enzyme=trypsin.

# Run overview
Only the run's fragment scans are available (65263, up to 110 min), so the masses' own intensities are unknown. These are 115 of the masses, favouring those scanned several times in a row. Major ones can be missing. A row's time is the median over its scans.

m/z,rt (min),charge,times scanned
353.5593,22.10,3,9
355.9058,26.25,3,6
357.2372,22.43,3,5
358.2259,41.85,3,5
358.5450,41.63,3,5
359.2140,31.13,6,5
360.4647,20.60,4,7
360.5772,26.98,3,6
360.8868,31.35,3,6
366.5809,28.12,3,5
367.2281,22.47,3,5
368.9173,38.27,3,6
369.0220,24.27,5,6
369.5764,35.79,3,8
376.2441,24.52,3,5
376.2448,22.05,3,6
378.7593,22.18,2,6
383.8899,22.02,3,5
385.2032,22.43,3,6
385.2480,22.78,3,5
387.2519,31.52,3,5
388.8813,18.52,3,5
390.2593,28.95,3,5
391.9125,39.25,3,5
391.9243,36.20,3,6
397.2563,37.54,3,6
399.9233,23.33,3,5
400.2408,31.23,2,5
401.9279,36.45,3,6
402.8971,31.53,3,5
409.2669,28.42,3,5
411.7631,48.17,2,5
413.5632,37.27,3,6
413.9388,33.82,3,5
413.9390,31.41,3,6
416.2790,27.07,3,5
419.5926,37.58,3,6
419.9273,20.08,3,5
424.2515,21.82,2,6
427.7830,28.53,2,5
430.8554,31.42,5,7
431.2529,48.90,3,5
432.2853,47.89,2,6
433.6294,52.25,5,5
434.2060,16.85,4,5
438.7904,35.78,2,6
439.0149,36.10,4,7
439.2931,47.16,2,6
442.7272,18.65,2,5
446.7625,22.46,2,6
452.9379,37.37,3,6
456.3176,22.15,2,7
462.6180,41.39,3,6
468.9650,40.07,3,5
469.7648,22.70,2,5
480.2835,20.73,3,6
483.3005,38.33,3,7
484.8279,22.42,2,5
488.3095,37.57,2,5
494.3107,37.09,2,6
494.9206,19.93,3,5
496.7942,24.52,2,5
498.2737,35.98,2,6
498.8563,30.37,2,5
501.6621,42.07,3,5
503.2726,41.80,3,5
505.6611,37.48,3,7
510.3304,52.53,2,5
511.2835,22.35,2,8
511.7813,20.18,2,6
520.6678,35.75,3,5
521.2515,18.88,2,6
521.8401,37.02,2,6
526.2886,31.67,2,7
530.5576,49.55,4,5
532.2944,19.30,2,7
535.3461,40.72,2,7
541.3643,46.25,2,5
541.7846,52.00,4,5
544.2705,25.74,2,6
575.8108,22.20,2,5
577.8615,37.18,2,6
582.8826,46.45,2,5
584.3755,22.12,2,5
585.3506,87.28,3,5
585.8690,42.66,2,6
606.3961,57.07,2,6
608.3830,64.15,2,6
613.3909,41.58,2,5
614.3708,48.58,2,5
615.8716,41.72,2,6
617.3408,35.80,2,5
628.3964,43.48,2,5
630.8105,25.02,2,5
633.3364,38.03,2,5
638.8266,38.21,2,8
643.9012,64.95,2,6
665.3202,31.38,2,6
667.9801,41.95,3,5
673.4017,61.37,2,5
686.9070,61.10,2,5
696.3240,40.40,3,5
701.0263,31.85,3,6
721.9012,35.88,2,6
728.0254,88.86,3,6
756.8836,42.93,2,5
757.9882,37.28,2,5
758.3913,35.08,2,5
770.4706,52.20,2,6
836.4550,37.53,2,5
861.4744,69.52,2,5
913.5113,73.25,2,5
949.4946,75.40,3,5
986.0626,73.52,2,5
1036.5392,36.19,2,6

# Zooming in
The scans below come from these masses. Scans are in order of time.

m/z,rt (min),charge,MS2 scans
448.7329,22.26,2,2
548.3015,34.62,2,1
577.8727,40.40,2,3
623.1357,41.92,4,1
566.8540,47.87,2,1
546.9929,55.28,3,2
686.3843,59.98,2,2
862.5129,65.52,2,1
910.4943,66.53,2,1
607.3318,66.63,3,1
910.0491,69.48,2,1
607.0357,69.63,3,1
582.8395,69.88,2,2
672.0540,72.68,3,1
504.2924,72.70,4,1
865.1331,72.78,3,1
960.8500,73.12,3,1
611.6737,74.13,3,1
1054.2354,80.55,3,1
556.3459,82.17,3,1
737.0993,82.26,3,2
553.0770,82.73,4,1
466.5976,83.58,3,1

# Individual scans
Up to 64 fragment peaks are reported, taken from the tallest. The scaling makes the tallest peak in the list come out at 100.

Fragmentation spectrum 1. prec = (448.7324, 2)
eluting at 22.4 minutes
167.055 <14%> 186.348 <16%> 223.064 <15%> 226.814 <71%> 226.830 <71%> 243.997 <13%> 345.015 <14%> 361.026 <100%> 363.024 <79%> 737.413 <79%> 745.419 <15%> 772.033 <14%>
Assignment: no reliable match

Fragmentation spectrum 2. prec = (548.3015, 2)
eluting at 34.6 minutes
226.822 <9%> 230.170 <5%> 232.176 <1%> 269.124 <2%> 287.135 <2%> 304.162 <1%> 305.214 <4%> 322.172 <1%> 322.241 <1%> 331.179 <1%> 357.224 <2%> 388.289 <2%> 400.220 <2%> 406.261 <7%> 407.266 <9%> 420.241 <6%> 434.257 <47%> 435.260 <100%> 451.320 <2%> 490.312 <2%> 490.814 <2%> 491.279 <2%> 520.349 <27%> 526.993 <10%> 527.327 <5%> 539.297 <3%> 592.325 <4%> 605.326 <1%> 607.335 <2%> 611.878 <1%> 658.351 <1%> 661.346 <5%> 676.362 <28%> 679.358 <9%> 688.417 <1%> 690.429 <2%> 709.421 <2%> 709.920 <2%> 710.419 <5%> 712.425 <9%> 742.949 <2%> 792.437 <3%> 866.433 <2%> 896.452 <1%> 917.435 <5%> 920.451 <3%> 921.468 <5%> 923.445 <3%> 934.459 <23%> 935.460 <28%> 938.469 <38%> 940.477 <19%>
Assignment: (tmtpro)-DATSLER, 99%
Peak labels:
y2: 304.162
y5: 605.326
y6: 676.362
b1: 420.241
b2: 491.279
b3: 592.325
b4: 679.358
b5: 792.437
y2-NH3: 287.135
y3-NH3: 400.220
y6-H2O: 658.351
b4-H2O: 661.346
parent-H2O 2+: 539.297
cleaved tag: 305.214

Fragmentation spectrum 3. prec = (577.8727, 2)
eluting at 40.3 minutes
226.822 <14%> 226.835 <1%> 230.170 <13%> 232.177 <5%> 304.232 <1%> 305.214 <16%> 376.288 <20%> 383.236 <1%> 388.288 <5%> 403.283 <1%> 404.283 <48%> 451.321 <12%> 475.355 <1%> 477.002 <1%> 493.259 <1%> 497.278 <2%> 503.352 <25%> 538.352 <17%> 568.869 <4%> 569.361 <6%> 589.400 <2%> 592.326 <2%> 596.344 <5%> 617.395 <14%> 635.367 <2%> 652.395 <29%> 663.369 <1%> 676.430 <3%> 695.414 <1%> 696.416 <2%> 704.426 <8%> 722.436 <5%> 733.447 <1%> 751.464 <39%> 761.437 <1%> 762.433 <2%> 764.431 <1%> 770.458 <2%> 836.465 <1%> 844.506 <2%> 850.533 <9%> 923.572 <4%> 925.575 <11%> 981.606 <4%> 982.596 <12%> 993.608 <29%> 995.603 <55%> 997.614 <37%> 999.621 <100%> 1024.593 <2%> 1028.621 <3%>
Assignment: not identified

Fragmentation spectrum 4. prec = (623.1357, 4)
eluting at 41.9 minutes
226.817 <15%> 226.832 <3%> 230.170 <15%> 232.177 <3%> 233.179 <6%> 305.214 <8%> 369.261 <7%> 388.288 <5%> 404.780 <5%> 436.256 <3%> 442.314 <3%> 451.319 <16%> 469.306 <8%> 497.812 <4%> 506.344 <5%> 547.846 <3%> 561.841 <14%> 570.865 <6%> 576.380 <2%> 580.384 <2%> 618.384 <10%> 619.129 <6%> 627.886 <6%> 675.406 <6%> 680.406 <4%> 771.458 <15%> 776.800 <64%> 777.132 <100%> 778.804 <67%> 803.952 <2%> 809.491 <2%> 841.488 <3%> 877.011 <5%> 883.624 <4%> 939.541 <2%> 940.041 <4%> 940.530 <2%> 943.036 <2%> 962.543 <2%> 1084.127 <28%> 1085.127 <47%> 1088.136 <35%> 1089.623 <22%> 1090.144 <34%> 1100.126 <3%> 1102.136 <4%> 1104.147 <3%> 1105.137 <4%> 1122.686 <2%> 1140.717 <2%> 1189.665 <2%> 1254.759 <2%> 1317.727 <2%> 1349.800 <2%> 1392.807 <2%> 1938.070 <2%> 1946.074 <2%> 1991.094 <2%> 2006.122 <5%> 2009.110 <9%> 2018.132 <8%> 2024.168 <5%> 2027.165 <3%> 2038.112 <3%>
Assignment: (tmtpro)-K(tmtpro)AEGQLNEQK(tmtpro)K(tmtpro), 99%
Peak labels:
y1: 451.319
y2: 883.624
y2 2+: 442.314
y3 2+: 506.344
y4: 1140.717
y4 2+: 570.865
y5: 1254.759
y5 2+: 627.886
y9 2+: 841.488
y10 2+: 877.011
b1 2+: 369.261
b2 2+: 404.780
b3 2+: 469.306
b4 2+: 497.812
b5: 1122.686
b5 2+: 561.841
b6 2+: 618.384
b7: 1349.800
b7 2+: 675.406
b9 2+: 803.952
b10 3+: 680.406
cleaved tag: 305.214

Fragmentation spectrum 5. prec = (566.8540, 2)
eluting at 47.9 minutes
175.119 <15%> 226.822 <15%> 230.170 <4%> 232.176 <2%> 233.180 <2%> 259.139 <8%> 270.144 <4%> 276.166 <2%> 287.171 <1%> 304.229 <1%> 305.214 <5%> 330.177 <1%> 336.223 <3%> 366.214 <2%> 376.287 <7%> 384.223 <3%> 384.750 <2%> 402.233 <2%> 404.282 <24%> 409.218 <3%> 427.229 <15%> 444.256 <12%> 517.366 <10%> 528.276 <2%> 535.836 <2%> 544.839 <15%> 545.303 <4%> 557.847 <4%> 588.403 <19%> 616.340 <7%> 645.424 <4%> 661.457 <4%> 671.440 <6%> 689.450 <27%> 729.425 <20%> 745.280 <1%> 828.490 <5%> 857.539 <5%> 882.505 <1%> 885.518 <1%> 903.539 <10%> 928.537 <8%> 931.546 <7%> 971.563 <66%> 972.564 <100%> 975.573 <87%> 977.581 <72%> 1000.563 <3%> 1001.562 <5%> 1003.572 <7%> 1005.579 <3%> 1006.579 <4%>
Assignment: (tmtpro)-VLATPATR, 99%
Peak labels:
y1: 175.119
y2: 276.166
y4: 444.256
y5: 545.303
y6: 616.340
y7: 729.425
b1: 404.282
b2: 517.366
b3: 588.403
b4: 689.450
b6: 857.539
y2-NH3: 259.139
y3-NH3: 330.177
y4-NH3: 427.229
y5-NH3: 528.276
b4-H2O: 671.440
a1: 376.287
a4: 661.457
parent-H2O 2+: 557.847
int(ATP): 270.144
cleaved tag: 305.214

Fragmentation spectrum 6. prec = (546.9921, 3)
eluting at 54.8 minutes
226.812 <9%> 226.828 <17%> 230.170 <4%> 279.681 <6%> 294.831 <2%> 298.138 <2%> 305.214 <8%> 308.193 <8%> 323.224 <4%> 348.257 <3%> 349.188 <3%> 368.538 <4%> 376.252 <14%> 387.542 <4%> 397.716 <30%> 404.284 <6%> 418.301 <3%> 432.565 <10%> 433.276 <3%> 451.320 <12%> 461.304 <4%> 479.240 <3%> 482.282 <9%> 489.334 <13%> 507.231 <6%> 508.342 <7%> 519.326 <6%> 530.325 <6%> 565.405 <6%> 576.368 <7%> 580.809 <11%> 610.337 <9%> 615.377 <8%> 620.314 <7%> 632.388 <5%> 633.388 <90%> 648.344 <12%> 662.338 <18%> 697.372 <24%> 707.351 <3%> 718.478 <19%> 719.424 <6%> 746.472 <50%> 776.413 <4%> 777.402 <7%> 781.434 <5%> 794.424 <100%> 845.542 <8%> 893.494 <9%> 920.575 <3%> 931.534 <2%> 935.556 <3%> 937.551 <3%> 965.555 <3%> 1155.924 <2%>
Assignment: (tmtpro)-AISGIVPSQGHIR, 99%
Peak labels:
y4: 482.282
y5: 610.337
y6: 697.372
y6 2+: 349.188
y7: 794.424
y7 2+: 397.716
y8: 893.494
b1: 376.252
b2: 489.334
b3: 576.368
b4: 633.388
b5: 746.472
b6: 845.542
y7-H2O: 776.413
y7-NH3: 777.402
b4-H2O: 615.377
a1: 348.257
a5: 718.478
int(PSQGH): 507.231
int(PSQGHI): 620.314
cleaved tag: 305.214

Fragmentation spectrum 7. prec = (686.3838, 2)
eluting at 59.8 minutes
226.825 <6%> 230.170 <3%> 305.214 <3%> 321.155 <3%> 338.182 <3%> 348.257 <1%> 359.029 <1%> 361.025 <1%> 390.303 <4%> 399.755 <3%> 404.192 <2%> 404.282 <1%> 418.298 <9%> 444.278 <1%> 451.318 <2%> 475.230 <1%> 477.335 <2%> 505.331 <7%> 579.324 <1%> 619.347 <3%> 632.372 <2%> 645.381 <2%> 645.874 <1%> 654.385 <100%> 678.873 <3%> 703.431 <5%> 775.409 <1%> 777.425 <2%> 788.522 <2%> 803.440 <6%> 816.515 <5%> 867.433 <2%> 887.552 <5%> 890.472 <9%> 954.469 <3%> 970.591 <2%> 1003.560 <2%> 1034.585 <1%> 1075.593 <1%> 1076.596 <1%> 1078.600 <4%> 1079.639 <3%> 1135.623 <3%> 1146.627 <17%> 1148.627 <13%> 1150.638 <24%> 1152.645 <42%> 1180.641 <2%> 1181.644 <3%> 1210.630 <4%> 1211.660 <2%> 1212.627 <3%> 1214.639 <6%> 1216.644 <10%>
Assignment: (tmtpro)-LSPTLAM(ox)YR, 90%
Peak labels:
y2: 338.182
y7: 867.433
y8: 954.469
b1: 418.298
b2: 505.331
b4: 703.431
b5: 816.515
b6: 887.552
b7: 1034.585
y2-NH3: 321.155
y7-CH4SO: 803.440
y8-CH4SO: 890.472
b7-CH4SO: 970.591
a1: 390.303
a2: 477.335
a5: 788.522
parent-CH4SO 2+: 654.385
cleaved tag: 305.214

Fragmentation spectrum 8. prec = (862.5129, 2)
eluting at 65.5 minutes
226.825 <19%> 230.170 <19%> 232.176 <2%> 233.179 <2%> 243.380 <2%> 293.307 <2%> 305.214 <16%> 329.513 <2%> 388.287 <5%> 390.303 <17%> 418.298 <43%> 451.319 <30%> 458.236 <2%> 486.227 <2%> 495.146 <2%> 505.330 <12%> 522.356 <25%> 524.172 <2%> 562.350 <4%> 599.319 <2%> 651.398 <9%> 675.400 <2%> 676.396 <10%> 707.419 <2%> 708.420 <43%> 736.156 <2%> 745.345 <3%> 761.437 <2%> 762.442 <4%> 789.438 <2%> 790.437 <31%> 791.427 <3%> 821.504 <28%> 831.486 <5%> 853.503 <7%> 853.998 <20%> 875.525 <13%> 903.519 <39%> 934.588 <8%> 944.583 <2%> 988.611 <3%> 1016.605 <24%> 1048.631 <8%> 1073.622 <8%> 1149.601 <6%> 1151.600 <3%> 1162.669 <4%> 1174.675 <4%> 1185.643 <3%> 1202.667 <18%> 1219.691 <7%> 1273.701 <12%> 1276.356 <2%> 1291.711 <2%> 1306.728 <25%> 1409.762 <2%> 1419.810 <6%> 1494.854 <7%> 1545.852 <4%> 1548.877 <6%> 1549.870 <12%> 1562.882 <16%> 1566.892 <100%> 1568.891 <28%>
Assignment: (tmtpro)-ISGNNILGEAK(tmtpro), 99%
Peak labels:
y1: 451.319
y2: 522.356
y3: 651.398
y4: 708.420
y5: 821.504
y6: 934.588
y7: 1048.631
y8: 1162.669
y9: 1219.691
y10: 1306.728
b1: 418.298
b2: 505.330
b3: 562.350
b4: 676.396
b5: 790.437
b6: 903.519
b7: 1016.605
b8: 1073.622
b9: 1202.667
b10: 1273.701
b9-NH3: 1185.643
a1: 390.303
a5: 762.442
a6: 875.525
a7: 988.611
a9: 1174.675
parent-H2O 2+: 853.503
parent-NH3 2+: 853.998
cleaved tag: 305.214

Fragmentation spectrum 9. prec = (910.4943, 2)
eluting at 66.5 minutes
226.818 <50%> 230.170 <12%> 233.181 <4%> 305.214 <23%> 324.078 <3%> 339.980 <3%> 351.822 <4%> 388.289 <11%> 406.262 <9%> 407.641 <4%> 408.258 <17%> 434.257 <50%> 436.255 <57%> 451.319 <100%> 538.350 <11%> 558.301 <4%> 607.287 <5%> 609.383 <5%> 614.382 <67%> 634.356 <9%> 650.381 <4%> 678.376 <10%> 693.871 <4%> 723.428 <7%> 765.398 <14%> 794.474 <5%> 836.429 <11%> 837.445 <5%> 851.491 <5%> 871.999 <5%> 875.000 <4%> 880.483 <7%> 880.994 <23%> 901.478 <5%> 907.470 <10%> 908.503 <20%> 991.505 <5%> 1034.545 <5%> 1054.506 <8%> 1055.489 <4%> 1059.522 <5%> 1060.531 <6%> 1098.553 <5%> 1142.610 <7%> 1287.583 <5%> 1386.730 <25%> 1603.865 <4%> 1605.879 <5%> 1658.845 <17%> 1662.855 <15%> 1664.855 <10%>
Assignment: (tmtpro)-EPFSFGGANASK(tmtpro), 99%
Peak labels:
y1: 451.319
y2: 538.350
y3: 609.383
y4: 723.428
y5: 794.474
y6: 851.491
y7: 908.503
y9: 1142.610
y11: 1386.730
y11 2+: 693.871
b1: 434.257
b3: 678.376
b4: 765.398
a1: 406.262
a3: 650.381
parent-H2O 2+: 901.478
cleaved tag: 305.214

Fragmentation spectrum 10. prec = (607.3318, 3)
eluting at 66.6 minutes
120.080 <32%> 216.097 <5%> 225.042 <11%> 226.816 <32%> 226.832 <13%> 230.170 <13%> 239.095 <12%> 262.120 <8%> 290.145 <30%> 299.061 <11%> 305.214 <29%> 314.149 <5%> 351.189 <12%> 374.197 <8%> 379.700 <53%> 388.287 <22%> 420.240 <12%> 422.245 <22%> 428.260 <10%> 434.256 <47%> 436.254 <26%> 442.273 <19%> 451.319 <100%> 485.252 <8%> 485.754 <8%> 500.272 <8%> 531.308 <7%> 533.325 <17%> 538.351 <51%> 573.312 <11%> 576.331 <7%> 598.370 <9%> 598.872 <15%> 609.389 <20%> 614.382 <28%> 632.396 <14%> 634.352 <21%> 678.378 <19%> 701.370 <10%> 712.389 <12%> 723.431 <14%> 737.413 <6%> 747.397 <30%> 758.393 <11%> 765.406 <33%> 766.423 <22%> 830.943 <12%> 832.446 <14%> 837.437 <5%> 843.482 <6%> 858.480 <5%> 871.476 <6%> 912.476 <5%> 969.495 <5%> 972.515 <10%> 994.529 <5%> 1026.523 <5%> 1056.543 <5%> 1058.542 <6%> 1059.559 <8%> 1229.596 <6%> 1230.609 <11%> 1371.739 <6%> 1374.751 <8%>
Same neutral mass as scan 9, in a different charge state and at about the same time. The peaks in common include that scan's b1, b3, b4, y1, y2, y3 and y4.
Assignment: (tmtpro)-EPFSFGGANASK(tmtpro), 99%
Peak labels:
y1: 451.319
y2: 538.351
y3: 609.389
y4: 723.431
b1: 434.256
b2: 531.308
b3: 678.378
b4: 765.406
b5: 912.476
b6: 969.495
b7: 1026.523
b4-H2O: 747.397
a4: 737.413
int(FGG): 262.120
immonium F: 120.080
cleaved tag: 305.214
Probable co-eluting peptide: (tmtpro)-DIVMK(tmtpro)PAAYDHFVGPR [z=4] - y4 428.260, b2 533.325, b3 632.396, y6 712.389, y11 1229.596

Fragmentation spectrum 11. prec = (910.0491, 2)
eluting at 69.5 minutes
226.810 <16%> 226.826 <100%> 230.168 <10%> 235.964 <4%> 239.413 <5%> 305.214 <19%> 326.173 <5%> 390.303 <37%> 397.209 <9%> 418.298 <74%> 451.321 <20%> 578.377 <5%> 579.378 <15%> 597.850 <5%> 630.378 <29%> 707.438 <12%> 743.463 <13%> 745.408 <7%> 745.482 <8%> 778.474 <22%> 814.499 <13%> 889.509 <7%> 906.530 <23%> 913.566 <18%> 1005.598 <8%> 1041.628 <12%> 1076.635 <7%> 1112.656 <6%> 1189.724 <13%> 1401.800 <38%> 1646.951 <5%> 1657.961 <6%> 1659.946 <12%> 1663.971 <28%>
Assignment: (tmtpro)-LPDLAVQAQQK(tmtpro), 99%
Peak labels:
y1: 451.321
y2: 579.378
y3: 707.438
y4: 778.474
y5: 906.530
y6: 1005.598
y7: 1076.635
y8: 1189.724
y10: 1401.800
b1: 418.298
b3: 630.378
b4: 743.463
b5: 814.499
b6: 913.566
b7: 1041.628
b8: 1112.656
y5-NH3: 889.509
a1: 390.303
int(PDL): 326.173
int(PDLA): 397.209
cleaved tag: 305.214

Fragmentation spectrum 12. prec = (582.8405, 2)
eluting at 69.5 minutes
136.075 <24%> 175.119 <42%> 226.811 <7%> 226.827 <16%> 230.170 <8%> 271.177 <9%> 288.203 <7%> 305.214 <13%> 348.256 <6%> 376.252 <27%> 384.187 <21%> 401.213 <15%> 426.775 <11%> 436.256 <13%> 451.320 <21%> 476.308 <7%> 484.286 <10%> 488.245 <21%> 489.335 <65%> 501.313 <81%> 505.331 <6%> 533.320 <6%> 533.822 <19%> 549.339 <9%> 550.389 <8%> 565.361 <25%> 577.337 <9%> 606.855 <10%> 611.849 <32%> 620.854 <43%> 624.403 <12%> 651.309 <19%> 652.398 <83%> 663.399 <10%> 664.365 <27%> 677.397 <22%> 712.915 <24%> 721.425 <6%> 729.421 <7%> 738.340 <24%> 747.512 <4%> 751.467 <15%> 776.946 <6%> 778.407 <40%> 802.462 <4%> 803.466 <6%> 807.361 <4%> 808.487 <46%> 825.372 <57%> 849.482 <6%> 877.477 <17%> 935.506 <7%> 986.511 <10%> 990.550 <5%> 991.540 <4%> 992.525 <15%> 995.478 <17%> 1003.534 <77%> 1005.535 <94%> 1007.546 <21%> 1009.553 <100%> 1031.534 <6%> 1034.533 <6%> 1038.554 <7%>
Assignment: (tmtpro)-MLDNVLR, 99%
Peak labels:
y1: 175.119
y2: 288.203
y4: 501.313
y6: 729.421
b1: 436.256
b2: 549.339
b3: 664.365
b4: 778.407
b5: 877.477
y2-NH3: 271.177
y4-NH3: 484.286
a5: 849.482
cleaved tag: 305.214
Probable co-eluting peptide: (tmtpro)-ALYVGISSYSPER [z=3] - y3 401.213, y4 488.245, b2 489.335, y5 651.309, b3 652.398, y6 738.340, b4 751.467, b5 808.487, y7 825.372, y9 995.478

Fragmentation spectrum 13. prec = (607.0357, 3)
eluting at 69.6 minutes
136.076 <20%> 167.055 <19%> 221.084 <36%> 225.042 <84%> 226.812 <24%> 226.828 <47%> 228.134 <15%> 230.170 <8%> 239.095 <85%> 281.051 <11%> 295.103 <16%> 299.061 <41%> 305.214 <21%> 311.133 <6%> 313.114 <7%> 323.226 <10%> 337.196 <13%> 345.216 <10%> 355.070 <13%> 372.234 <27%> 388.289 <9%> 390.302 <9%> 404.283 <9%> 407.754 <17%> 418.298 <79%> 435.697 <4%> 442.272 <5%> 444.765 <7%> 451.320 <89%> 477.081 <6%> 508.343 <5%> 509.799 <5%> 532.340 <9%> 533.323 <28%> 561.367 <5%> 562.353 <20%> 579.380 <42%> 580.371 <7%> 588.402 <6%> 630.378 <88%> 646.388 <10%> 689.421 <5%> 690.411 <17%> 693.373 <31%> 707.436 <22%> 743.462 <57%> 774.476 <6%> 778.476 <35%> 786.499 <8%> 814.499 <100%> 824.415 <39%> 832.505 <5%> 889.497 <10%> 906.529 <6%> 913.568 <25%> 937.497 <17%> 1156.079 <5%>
Same neutral mass as scan 11, at another charge and at about the same time. The peaks in common include scan 11's b4, b5, b6, y1, y2, y3, y4 and y5.
Assignment: (tmtpro)-LPDLAVQAQQK(tmtpro), 99%
Peak labels:
y1: 451.320
y2: 579.380
y3: 707.436
y4: 778.476
y5: 906.529
b1: 418.298
b3: 630.378
b4: 743.462
b5: 814.499
b6: 913.568
y2-H2O: 561.367
y2-NH3: 562.353
y3-NH3: 690.411
y5-NH3: 889.497
a1: 390.302
a5: 786.499
int(VQ): 228.134
cleaved tag: 305.214

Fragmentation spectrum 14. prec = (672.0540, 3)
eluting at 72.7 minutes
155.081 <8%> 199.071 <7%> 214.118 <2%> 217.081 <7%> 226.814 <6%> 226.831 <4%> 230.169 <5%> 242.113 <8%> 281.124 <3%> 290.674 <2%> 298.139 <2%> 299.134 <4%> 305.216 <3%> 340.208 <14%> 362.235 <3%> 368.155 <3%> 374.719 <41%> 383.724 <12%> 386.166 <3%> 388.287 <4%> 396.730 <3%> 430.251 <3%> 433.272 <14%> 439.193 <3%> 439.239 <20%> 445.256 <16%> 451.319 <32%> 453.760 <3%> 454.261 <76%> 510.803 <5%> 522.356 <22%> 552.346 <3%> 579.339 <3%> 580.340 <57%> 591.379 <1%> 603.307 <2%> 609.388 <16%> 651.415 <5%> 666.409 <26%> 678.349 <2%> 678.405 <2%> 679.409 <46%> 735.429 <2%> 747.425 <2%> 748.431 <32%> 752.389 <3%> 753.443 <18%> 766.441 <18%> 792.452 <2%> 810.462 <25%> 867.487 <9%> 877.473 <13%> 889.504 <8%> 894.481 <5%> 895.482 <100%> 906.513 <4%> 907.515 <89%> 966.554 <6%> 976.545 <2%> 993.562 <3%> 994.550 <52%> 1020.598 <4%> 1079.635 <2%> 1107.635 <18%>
Assignment: (tmtpro)-GAFVSEVLPGSGSAK(tmtpro), 99%
Peak labels:
y1: 451.319
y2: 522.356
y3: 609.388
y4: 666.409
y5: 753.443
y6: 810.462
y7: 907.515
y7 2+: 454.261
y8: 1020.598
y8 2+: 510.803
b1: 362.235
b2: 433.272
b3: 580.340
b4: 679.409
b5: 766.441
b6: 895.482
b7: 994.550
b8: 1107.635
y3-H2O: 591.379
y5-H2O: 735.429
y6-H2O: 792.452
y6-H2O 2+: 396.730
y7-H2O: 889.504
y7-H2O 2+: 445.256
b5-H2O: 748.431
b6-H2O: 877.473
b7-H2O: 976.545
a3: 552.346
a4: 651.415
a6: 867.487
a7: 966.554
a8: 1079.635
int(PG): 155.081
int(SE-H2O): 199.071
int(SE): 217.081
int(PGS): 242.113
int(PGSG): 299.134
int(PGSGS): 386.166
cleaved tag: 305.216

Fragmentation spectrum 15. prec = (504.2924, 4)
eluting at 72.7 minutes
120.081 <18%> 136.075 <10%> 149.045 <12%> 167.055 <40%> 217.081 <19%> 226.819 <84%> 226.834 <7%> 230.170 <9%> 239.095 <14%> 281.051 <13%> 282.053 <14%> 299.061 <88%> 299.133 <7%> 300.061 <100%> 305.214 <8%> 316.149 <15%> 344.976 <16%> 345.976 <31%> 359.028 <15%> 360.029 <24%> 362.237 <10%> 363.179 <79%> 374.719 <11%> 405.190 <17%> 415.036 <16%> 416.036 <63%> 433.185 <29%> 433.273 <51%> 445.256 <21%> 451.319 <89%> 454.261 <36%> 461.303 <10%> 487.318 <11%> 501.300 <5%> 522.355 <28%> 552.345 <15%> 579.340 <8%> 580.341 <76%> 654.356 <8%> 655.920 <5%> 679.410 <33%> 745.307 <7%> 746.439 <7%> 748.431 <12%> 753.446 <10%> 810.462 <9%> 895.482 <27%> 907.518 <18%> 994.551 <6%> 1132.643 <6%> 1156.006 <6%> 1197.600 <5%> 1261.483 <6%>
Same neutral mass as scan 14, in a different charge state and at about the same time. Shared peaks include scan 14's b6, b7, y1, y2, y5, y6, y7 and y7 2+.
Assignment: (tmtpro)-GAFVSEVLPGSGSAK(tmtpro), 99%
Peak labels:
y1: 451.319
y2: 522.355
y5: 753.446
y6: 810.462
y7: 907.518
y7 2+: 454.261
b1: 362.237
b2: 433.273
b3: 580.341
b4: 679.410
b6: 895.482
b7: 994.551
y7-H2O 2+: 445.256
b5-H2O: 748.431
a3: 552.345
int(PGSG): 299.133
int(VSE): 316.149
immonium F: 120.081
cleaved tag: 305.214

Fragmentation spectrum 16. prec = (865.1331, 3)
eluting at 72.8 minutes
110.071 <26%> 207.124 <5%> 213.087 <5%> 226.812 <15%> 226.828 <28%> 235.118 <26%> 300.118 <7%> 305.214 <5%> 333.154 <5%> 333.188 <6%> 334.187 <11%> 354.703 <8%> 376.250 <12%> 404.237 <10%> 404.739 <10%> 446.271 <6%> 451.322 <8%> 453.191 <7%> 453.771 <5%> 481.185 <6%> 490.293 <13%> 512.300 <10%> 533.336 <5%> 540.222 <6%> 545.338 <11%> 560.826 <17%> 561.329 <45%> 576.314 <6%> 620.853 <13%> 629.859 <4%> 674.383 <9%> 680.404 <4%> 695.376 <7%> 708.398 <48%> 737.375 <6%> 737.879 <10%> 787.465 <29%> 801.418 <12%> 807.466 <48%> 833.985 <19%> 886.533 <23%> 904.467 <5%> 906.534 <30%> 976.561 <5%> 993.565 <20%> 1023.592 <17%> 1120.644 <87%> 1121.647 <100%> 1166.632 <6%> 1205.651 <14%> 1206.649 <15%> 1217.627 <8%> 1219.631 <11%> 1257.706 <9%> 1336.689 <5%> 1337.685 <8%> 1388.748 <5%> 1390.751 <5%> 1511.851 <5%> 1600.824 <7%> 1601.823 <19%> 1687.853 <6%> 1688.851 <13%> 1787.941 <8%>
Assignment: (tmtpro)-ANAFVVSPDMHPHVIEVIGTR, 99%
Peak labels:
y3: 333.188
y4: 446.271
y5: 545.338
y6: 674.383
y7: 787.465
y8: 886.533
y9: 1023.592
y9 2+: 512.300
y10: 1120.644
y10 2+: 560.826
y11: 1257.706
y12: 1388.748
y14: 1600.824
y15: 1687.853
b1: 376.250
b2: 490.293
b3: 561.329
b4: 708.398
b5: 807.466
b6: 906.534
b7: 993.565
b9: 1205.651
b10: 1336.689
b11 2+: 737.375
a3: 533.336
a4: 680.404
int(HP-CO): 207.124
int(PD): 213.087
int(HP): 235.118
int(SPD): 300.118
int(NAF): 333.154
int(PHV): 334.187
int(PDMH): 481.185
int(PHVIE): 576.314
immonium H: 110.071
cleaved tag: 305.214
b11 2+ isotope: 737.879
y10 isotope: 1121.647
b9 isotope: 1206.649
b10 isotope: 1337.685

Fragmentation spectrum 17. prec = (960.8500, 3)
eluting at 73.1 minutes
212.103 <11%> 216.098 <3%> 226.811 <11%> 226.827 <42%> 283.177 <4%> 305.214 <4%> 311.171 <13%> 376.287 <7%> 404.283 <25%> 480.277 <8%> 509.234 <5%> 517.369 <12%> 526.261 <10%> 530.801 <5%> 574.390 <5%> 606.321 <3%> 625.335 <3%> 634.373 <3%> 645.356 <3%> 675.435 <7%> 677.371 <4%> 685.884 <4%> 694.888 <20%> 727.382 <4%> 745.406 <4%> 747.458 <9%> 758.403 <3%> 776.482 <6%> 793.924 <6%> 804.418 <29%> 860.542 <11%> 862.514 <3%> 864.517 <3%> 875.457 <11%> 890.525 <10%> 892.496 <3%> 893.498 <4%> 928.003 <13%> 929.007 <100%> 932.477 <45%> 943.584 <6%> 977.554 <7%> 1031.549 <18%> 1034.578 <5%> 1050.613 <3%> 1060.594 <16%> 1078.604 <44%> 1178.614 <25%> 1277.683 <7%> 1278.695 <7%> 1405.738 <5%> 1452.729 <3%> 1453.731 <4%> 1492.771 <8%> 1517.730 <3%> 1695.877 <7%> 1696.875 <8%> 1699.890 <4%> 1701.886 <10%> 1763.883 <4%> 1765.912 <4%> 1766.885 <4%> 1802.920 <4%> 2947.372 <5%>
Assignment: (tmtpro)-VIGTTNSTPNVSGAVFVGAPTSTVSGR, 99%
Peak labels:
y6: 606.321
y8: 804.418
y9: 875.457
y10: 932.477
y11: 1031.549
y12: 1178.614
y13: 1277.683
y15: 1405.738
y16: 1492.771
y19: 1802.920
b1: 404.283
b2: 517.369
b3: 574.390
b4: 675.435
b5: 776.482
b6: 890.525
b7: 977.554
b8: 1078.604
b8-H2O: 1060.594
a1: 376.287
a8: 1050.613
int(PN): 212.103
int(TN): 216.098
int(PNV): 311.171
int(PNVSGA): 526.261
cleaved tag: 305.214
y13 isotope: 1278.695

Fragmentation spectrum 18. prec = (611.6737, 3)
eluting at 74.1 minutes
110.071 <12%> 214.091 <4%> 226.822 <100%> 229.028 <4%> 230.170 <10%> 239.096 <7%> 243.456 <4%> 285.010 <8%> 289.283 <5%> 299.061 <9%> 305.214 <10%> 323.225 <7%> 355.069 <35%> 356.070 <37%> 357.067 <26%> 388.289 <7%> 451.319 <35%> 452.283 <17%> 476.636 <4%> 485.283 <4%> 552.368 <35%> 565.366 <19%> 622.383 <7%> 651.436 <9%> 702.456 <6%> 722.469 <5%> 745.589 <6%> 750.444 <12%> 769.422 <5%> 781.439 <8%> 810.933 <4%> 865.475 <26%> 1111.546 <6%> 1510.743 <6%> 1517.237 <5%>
Assignment: (tmtpro)-FLGQDMDAVTK(tmtpro), 99%
Peak labels:
y1: 451.319
y2: 552.368
y3: 651.436
y4: 722.469
b1: 452.283
b2: 565.366
b3: 622.383
b4: 750.444
b5: 865.475
b7: 1111.546
cleaved tag: 305.214

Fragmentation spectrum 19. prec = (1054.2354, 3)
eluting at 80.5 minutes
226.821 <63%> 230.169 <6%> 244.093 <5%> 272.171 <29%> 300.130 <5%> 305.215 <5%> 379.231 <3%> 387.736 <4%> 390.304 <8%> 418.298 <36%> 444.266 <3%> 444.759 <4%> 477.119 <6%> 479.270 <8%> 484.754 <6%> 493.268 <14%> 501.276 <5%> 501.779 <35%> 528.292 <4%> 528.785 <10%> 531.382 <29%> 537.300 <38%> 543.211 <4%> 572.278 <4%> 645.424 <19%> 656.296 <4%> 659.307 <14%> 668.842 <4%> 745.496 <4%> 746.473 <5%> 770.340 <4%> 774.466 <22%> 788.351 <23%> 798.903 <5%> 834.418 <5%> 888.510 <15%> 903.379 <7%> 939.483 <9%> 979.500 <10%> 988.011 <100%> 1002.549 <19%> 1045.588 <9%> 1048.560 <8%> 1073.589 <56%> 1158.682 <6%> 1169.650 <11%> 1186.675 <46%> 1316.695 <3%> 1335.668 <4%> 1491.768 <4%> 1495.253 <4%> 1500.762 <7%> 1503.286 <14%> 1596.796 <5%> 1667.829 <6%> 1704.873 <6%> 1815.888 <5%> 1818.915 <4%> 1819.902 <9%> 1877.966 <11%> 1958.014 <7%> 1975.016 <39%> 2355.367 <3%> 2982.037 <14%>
Assignment: (tmtpro)-LLNENNALPPLANFK(tmtpro)DESGNEPR, 99%
Peak labels:
y2: 272.171
y5: 572.278
y6: 659.307
y7: 788.351
y8: 903.379
y9: 1335.668
y11: 1596.796
y11 2+: 798.903
y12: 1667.829
y12 2+: 834.418
y14: 1877.966
y14 2+: 939.483
y15: 1975.016
y15 2+: 988.011
b1: 418.298
b2: 531.382
b3: 645.424
b4: 774.466
b5: 888.510
b6: 1002.549
b7: 1073.589
b8: 1186.675
y7-H2O: 770.340
y15-NH3 2+: 979.500
b8-NH3: 1169.650
a1: 390.304
a4: 746.473
a7: 1045.588
a8: 1158.682
parent-NH3 3+: 1048.560
int(NE): 244.093
int(NNA): 300.130
int(ALPP): 379.231
cleaved tag: 305.215

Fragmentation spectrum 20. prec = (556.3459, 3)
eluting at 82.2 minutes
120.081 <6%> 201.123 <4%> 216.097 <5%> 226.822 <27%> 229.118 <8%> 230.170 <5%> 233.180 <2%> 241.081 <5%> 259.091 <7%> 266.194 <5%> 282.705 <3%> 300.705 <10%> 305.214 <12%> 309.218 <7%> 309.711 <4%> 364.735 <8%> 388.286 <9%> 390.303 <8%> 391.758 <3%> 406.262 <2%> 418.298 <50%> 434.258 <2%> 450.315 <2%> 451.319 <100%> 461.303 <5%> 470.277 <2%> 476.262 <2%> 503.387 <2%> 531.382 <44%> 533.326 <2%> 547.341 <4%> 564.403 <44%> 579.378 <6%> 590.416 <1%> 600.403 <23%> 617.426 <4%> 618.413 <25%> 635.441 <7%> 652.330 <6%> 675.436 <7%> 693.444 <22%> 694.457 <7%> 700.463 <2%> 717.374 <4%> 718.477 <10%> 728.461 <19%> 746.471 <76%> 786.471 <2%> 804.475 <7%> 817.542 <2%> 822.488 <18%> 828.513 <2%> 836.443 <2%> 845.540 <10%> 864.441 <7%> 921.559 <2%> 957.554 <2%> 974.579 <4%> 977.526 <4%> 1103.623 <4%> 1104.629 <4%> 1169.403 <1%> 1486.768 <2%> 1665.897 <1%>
Assignment: (tmtpro)-LLSQVEELK(tmtpro), 99%
Peak labels:
y1: 451.319
y2: 564.403
y2 2+: 282.705
y3: 693.444
y4: 822.488
y5: 921.559
b1: 418.298
b2: 531.382
b3: 618.413
b4: 746.471
b5: 845.540
b6: 974.579
b7: 1103.623
y3-H2O: 675.436
y4-H2O: 804.475
b3-H2O: 600.403
b4-H2O: 728.461
b5-NH3: 828.513
b6-NH3: 957.554
a1: 390.303
a2: 503.387
a3: 590.416
a4: 718.477
a5: 817.542
int(LS): 201.123
int(SQ): 216.097
int(VE): 229.118
int(EE-H2O): 241.081
int(EE): 259.091
cleaved tag: 305.214
b7 isotope: 1104.629

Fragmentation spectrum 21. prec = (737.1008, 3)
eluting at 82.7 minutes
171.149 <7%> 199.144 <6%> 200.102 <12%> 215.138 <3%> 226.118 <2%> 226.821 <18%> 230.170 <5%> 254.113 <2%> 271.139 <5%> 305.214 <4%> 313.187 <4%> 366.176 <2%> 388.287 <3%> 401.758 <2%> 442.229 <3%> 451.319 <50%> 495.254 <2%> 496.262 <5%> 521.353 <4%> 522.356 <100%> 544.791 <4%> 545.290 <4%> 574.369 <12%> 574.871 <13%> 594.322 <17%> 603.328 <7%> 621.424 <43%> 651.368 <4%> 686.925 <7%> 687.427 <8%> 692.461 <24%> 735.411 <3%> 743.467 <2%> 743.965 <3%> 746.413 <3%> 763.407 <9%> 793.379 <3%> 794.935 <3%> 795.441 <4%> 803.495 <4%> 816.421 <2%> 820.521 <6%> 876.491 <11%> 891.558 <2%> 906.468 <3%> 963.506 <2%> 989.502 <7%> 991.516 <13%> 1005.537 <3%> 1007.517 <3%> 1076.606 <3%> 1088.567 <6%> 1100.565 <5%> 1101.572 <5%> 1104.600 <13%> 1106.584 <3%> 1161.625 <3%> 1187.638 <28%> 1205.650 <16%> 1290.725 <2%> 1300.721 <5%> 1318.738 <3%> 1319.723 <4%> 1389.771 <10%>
Assignment: VVDQLAHIDLTLAQAVAK(tmtpro), 99%
Peak labels:
y1: 451.319
y2: 522.356
y3: 621.424
y4: 692.461
y5: 820.521
y6: 891.558
b2: 199.144
b4: 442.229
b7: 763.407
b8: 876.491
b9: 991.516
b9 2+: 496.262
b10: 1104.600
b11: 1205.650
b11 2+: 603.328
b12: 1318.738
b13: 1389.771
b15 2+: 794.935
y5-NH3: 803.495
b11-H2O: 1187.638
b11-H2O 2+: 594.322
b12-H2O: 1300.721
a2: 171.149
a7: 735.411
a10: 1076.606
int(AQ): 200.102
int(LT): 215.138
int(AQA): 271.139
int(QLA): 313.187
int(HID): 366.176
cleaved tag: 305.214
b15 2+ isotope: 795.441

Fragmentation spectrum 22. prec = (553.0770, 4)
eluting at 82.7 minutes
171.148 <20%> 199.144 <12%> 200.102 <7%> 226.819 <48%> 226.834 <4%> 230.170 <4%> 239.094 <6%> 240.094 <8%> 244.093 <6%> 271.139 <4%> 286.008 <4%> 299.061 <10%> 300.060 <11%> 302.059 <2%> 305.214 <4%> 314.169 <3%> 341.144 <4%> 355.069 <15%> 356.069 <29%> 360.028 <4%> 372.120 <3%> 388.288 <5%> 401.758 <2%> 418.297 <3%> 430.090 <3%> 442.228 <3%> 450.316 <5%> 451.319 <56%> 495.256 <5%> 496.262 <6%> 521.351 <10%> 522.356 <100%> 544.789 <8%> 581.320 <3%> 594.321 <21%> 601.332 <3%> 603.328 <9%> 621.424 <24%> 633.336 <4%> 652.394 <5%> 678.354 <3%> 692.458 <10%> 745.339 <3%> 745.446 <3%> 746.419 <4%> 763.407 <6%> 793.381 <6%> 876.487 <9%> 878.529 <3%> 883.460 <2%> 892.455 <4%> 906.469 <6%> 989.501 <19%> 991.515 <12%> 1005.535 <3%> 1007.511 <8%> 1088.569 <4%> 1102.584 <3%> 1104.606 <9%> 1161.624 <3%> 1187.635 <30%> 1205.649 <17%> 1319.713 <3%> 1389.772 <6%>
Same neutral mass as scan 21, at another charge and at about the same time. Recurring here: scan 21's b10, b11, b11 2+, b13, y1, y2, y3 and y4.
Assignment: VVDQLAHIDLTLAQAVAK(tmtpro), 99%
Peak labels:
y1: 451.319
y2: 522.356
y3: 621.424
y4: 692.458
b2: 199.144
b3: 314.169
b4: 442.228
b7: 763.407
b8: 876.487
b9: 991.515
b9 2+: 496.262
b10: 1104.606
b11: 1205.649
b11 2+: 603.328
b13: 1389.772
b11-H2O: 1187.635
b11-H2O 2+: 594.321
a2: 171.148
int(AQ): 200.102
int(DQ): 244.093
int(AQA): 271.139
cleaved tag: 305.214

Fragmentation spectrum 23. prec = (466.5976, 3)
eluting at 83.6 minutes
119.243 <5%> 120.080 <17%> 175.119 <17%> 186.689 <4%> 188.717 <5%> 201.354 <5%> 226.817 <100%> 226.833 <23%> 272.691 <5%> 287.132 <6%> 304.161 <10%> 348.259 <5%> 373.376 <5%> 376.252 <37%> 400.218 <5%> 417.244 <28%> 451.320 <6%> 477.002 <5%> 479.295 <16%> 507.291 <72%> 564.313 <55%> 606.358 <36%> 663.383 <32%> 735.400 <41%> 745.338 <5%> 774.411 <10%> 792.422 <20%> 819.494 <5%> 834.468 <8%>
Assignment: (tmtpro)-AMVEVFLER, 99%
Peak labels:
y1: 175.119
y2: 304.161
y3: 417.244
y4: 564.313
y5: 663.383
y6: 792.422
b1: 376.252
b2: 507.291
b3: 606.358
b4: 735.400
b5: 834.468
y2-NH3: 287.132
y3-NH3: 400.218
y6-H2O: 774.411
a1: 348.259
a2: 479.295
immonium F: 120.080

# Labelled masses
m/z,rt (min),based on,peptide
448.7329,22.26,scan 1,unknown
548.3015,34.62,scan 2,(tmtpro)-DATSLER
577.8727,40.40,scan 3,unknown
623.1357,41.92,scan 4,(tmtpro)-K(tmtpro)AEGQLNEQK(tmtpro)K(tmtpro)
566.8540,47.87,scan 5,(tmtpro)-VLATPATR
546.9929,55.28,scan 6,(tmtpro)-AISGIVPSQGHIR
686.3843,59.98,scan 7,(tmtpro)-LSPTLAM(ox)YR
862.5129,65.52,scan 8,(tmtpro)-ISGNNILGEAK(tmtpro)
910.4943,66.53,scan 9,(tmtpro)-EPFSFGGANASK(tmtpro)
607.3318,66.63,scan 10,(tmtpro)-EPFSFGGANASK(tmtpro)
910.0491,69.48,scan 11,(tmtpro)-LPDLAVQAQQK(tmtpro)
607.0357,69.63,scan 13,(tmtpro)-LPDLAVQAQQK(tmtpro)
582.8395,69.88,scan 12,(tmtpro)-MLDNVLR
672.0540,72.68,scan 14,(tmtpro)-GAFVSEVLPGSGSAK(tmtpro)
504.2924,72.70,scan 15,(tmtpro)-GAFVSEVLPGSGSAK(tmtpro)
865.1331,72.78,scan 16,(tmtpro)-ANAFVVSPDMHPHVIEVIGTR
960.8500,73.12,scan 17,(tmtpro)-VIGTTNSTPNVSGAVFVGAPTSTVSGR
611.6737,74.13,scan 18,(tmtpro)-FLGQDMDAVTK(tmtpro)
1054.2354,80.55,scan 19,(tmtpro)-LLNENNALPPLANFK(tmtpro)DESGNEPR
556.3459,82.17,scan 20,(tmtpro)-LLSQVEELK(tmtpro)
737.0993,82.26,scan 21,VVDQLAHIDLTLAQAVAK(tmtpro)
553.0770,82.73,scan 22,VVDQLAHIDLTLAQAVAK(tmtpro)
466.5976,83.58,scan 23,(tmtpro)-AMVEVFLER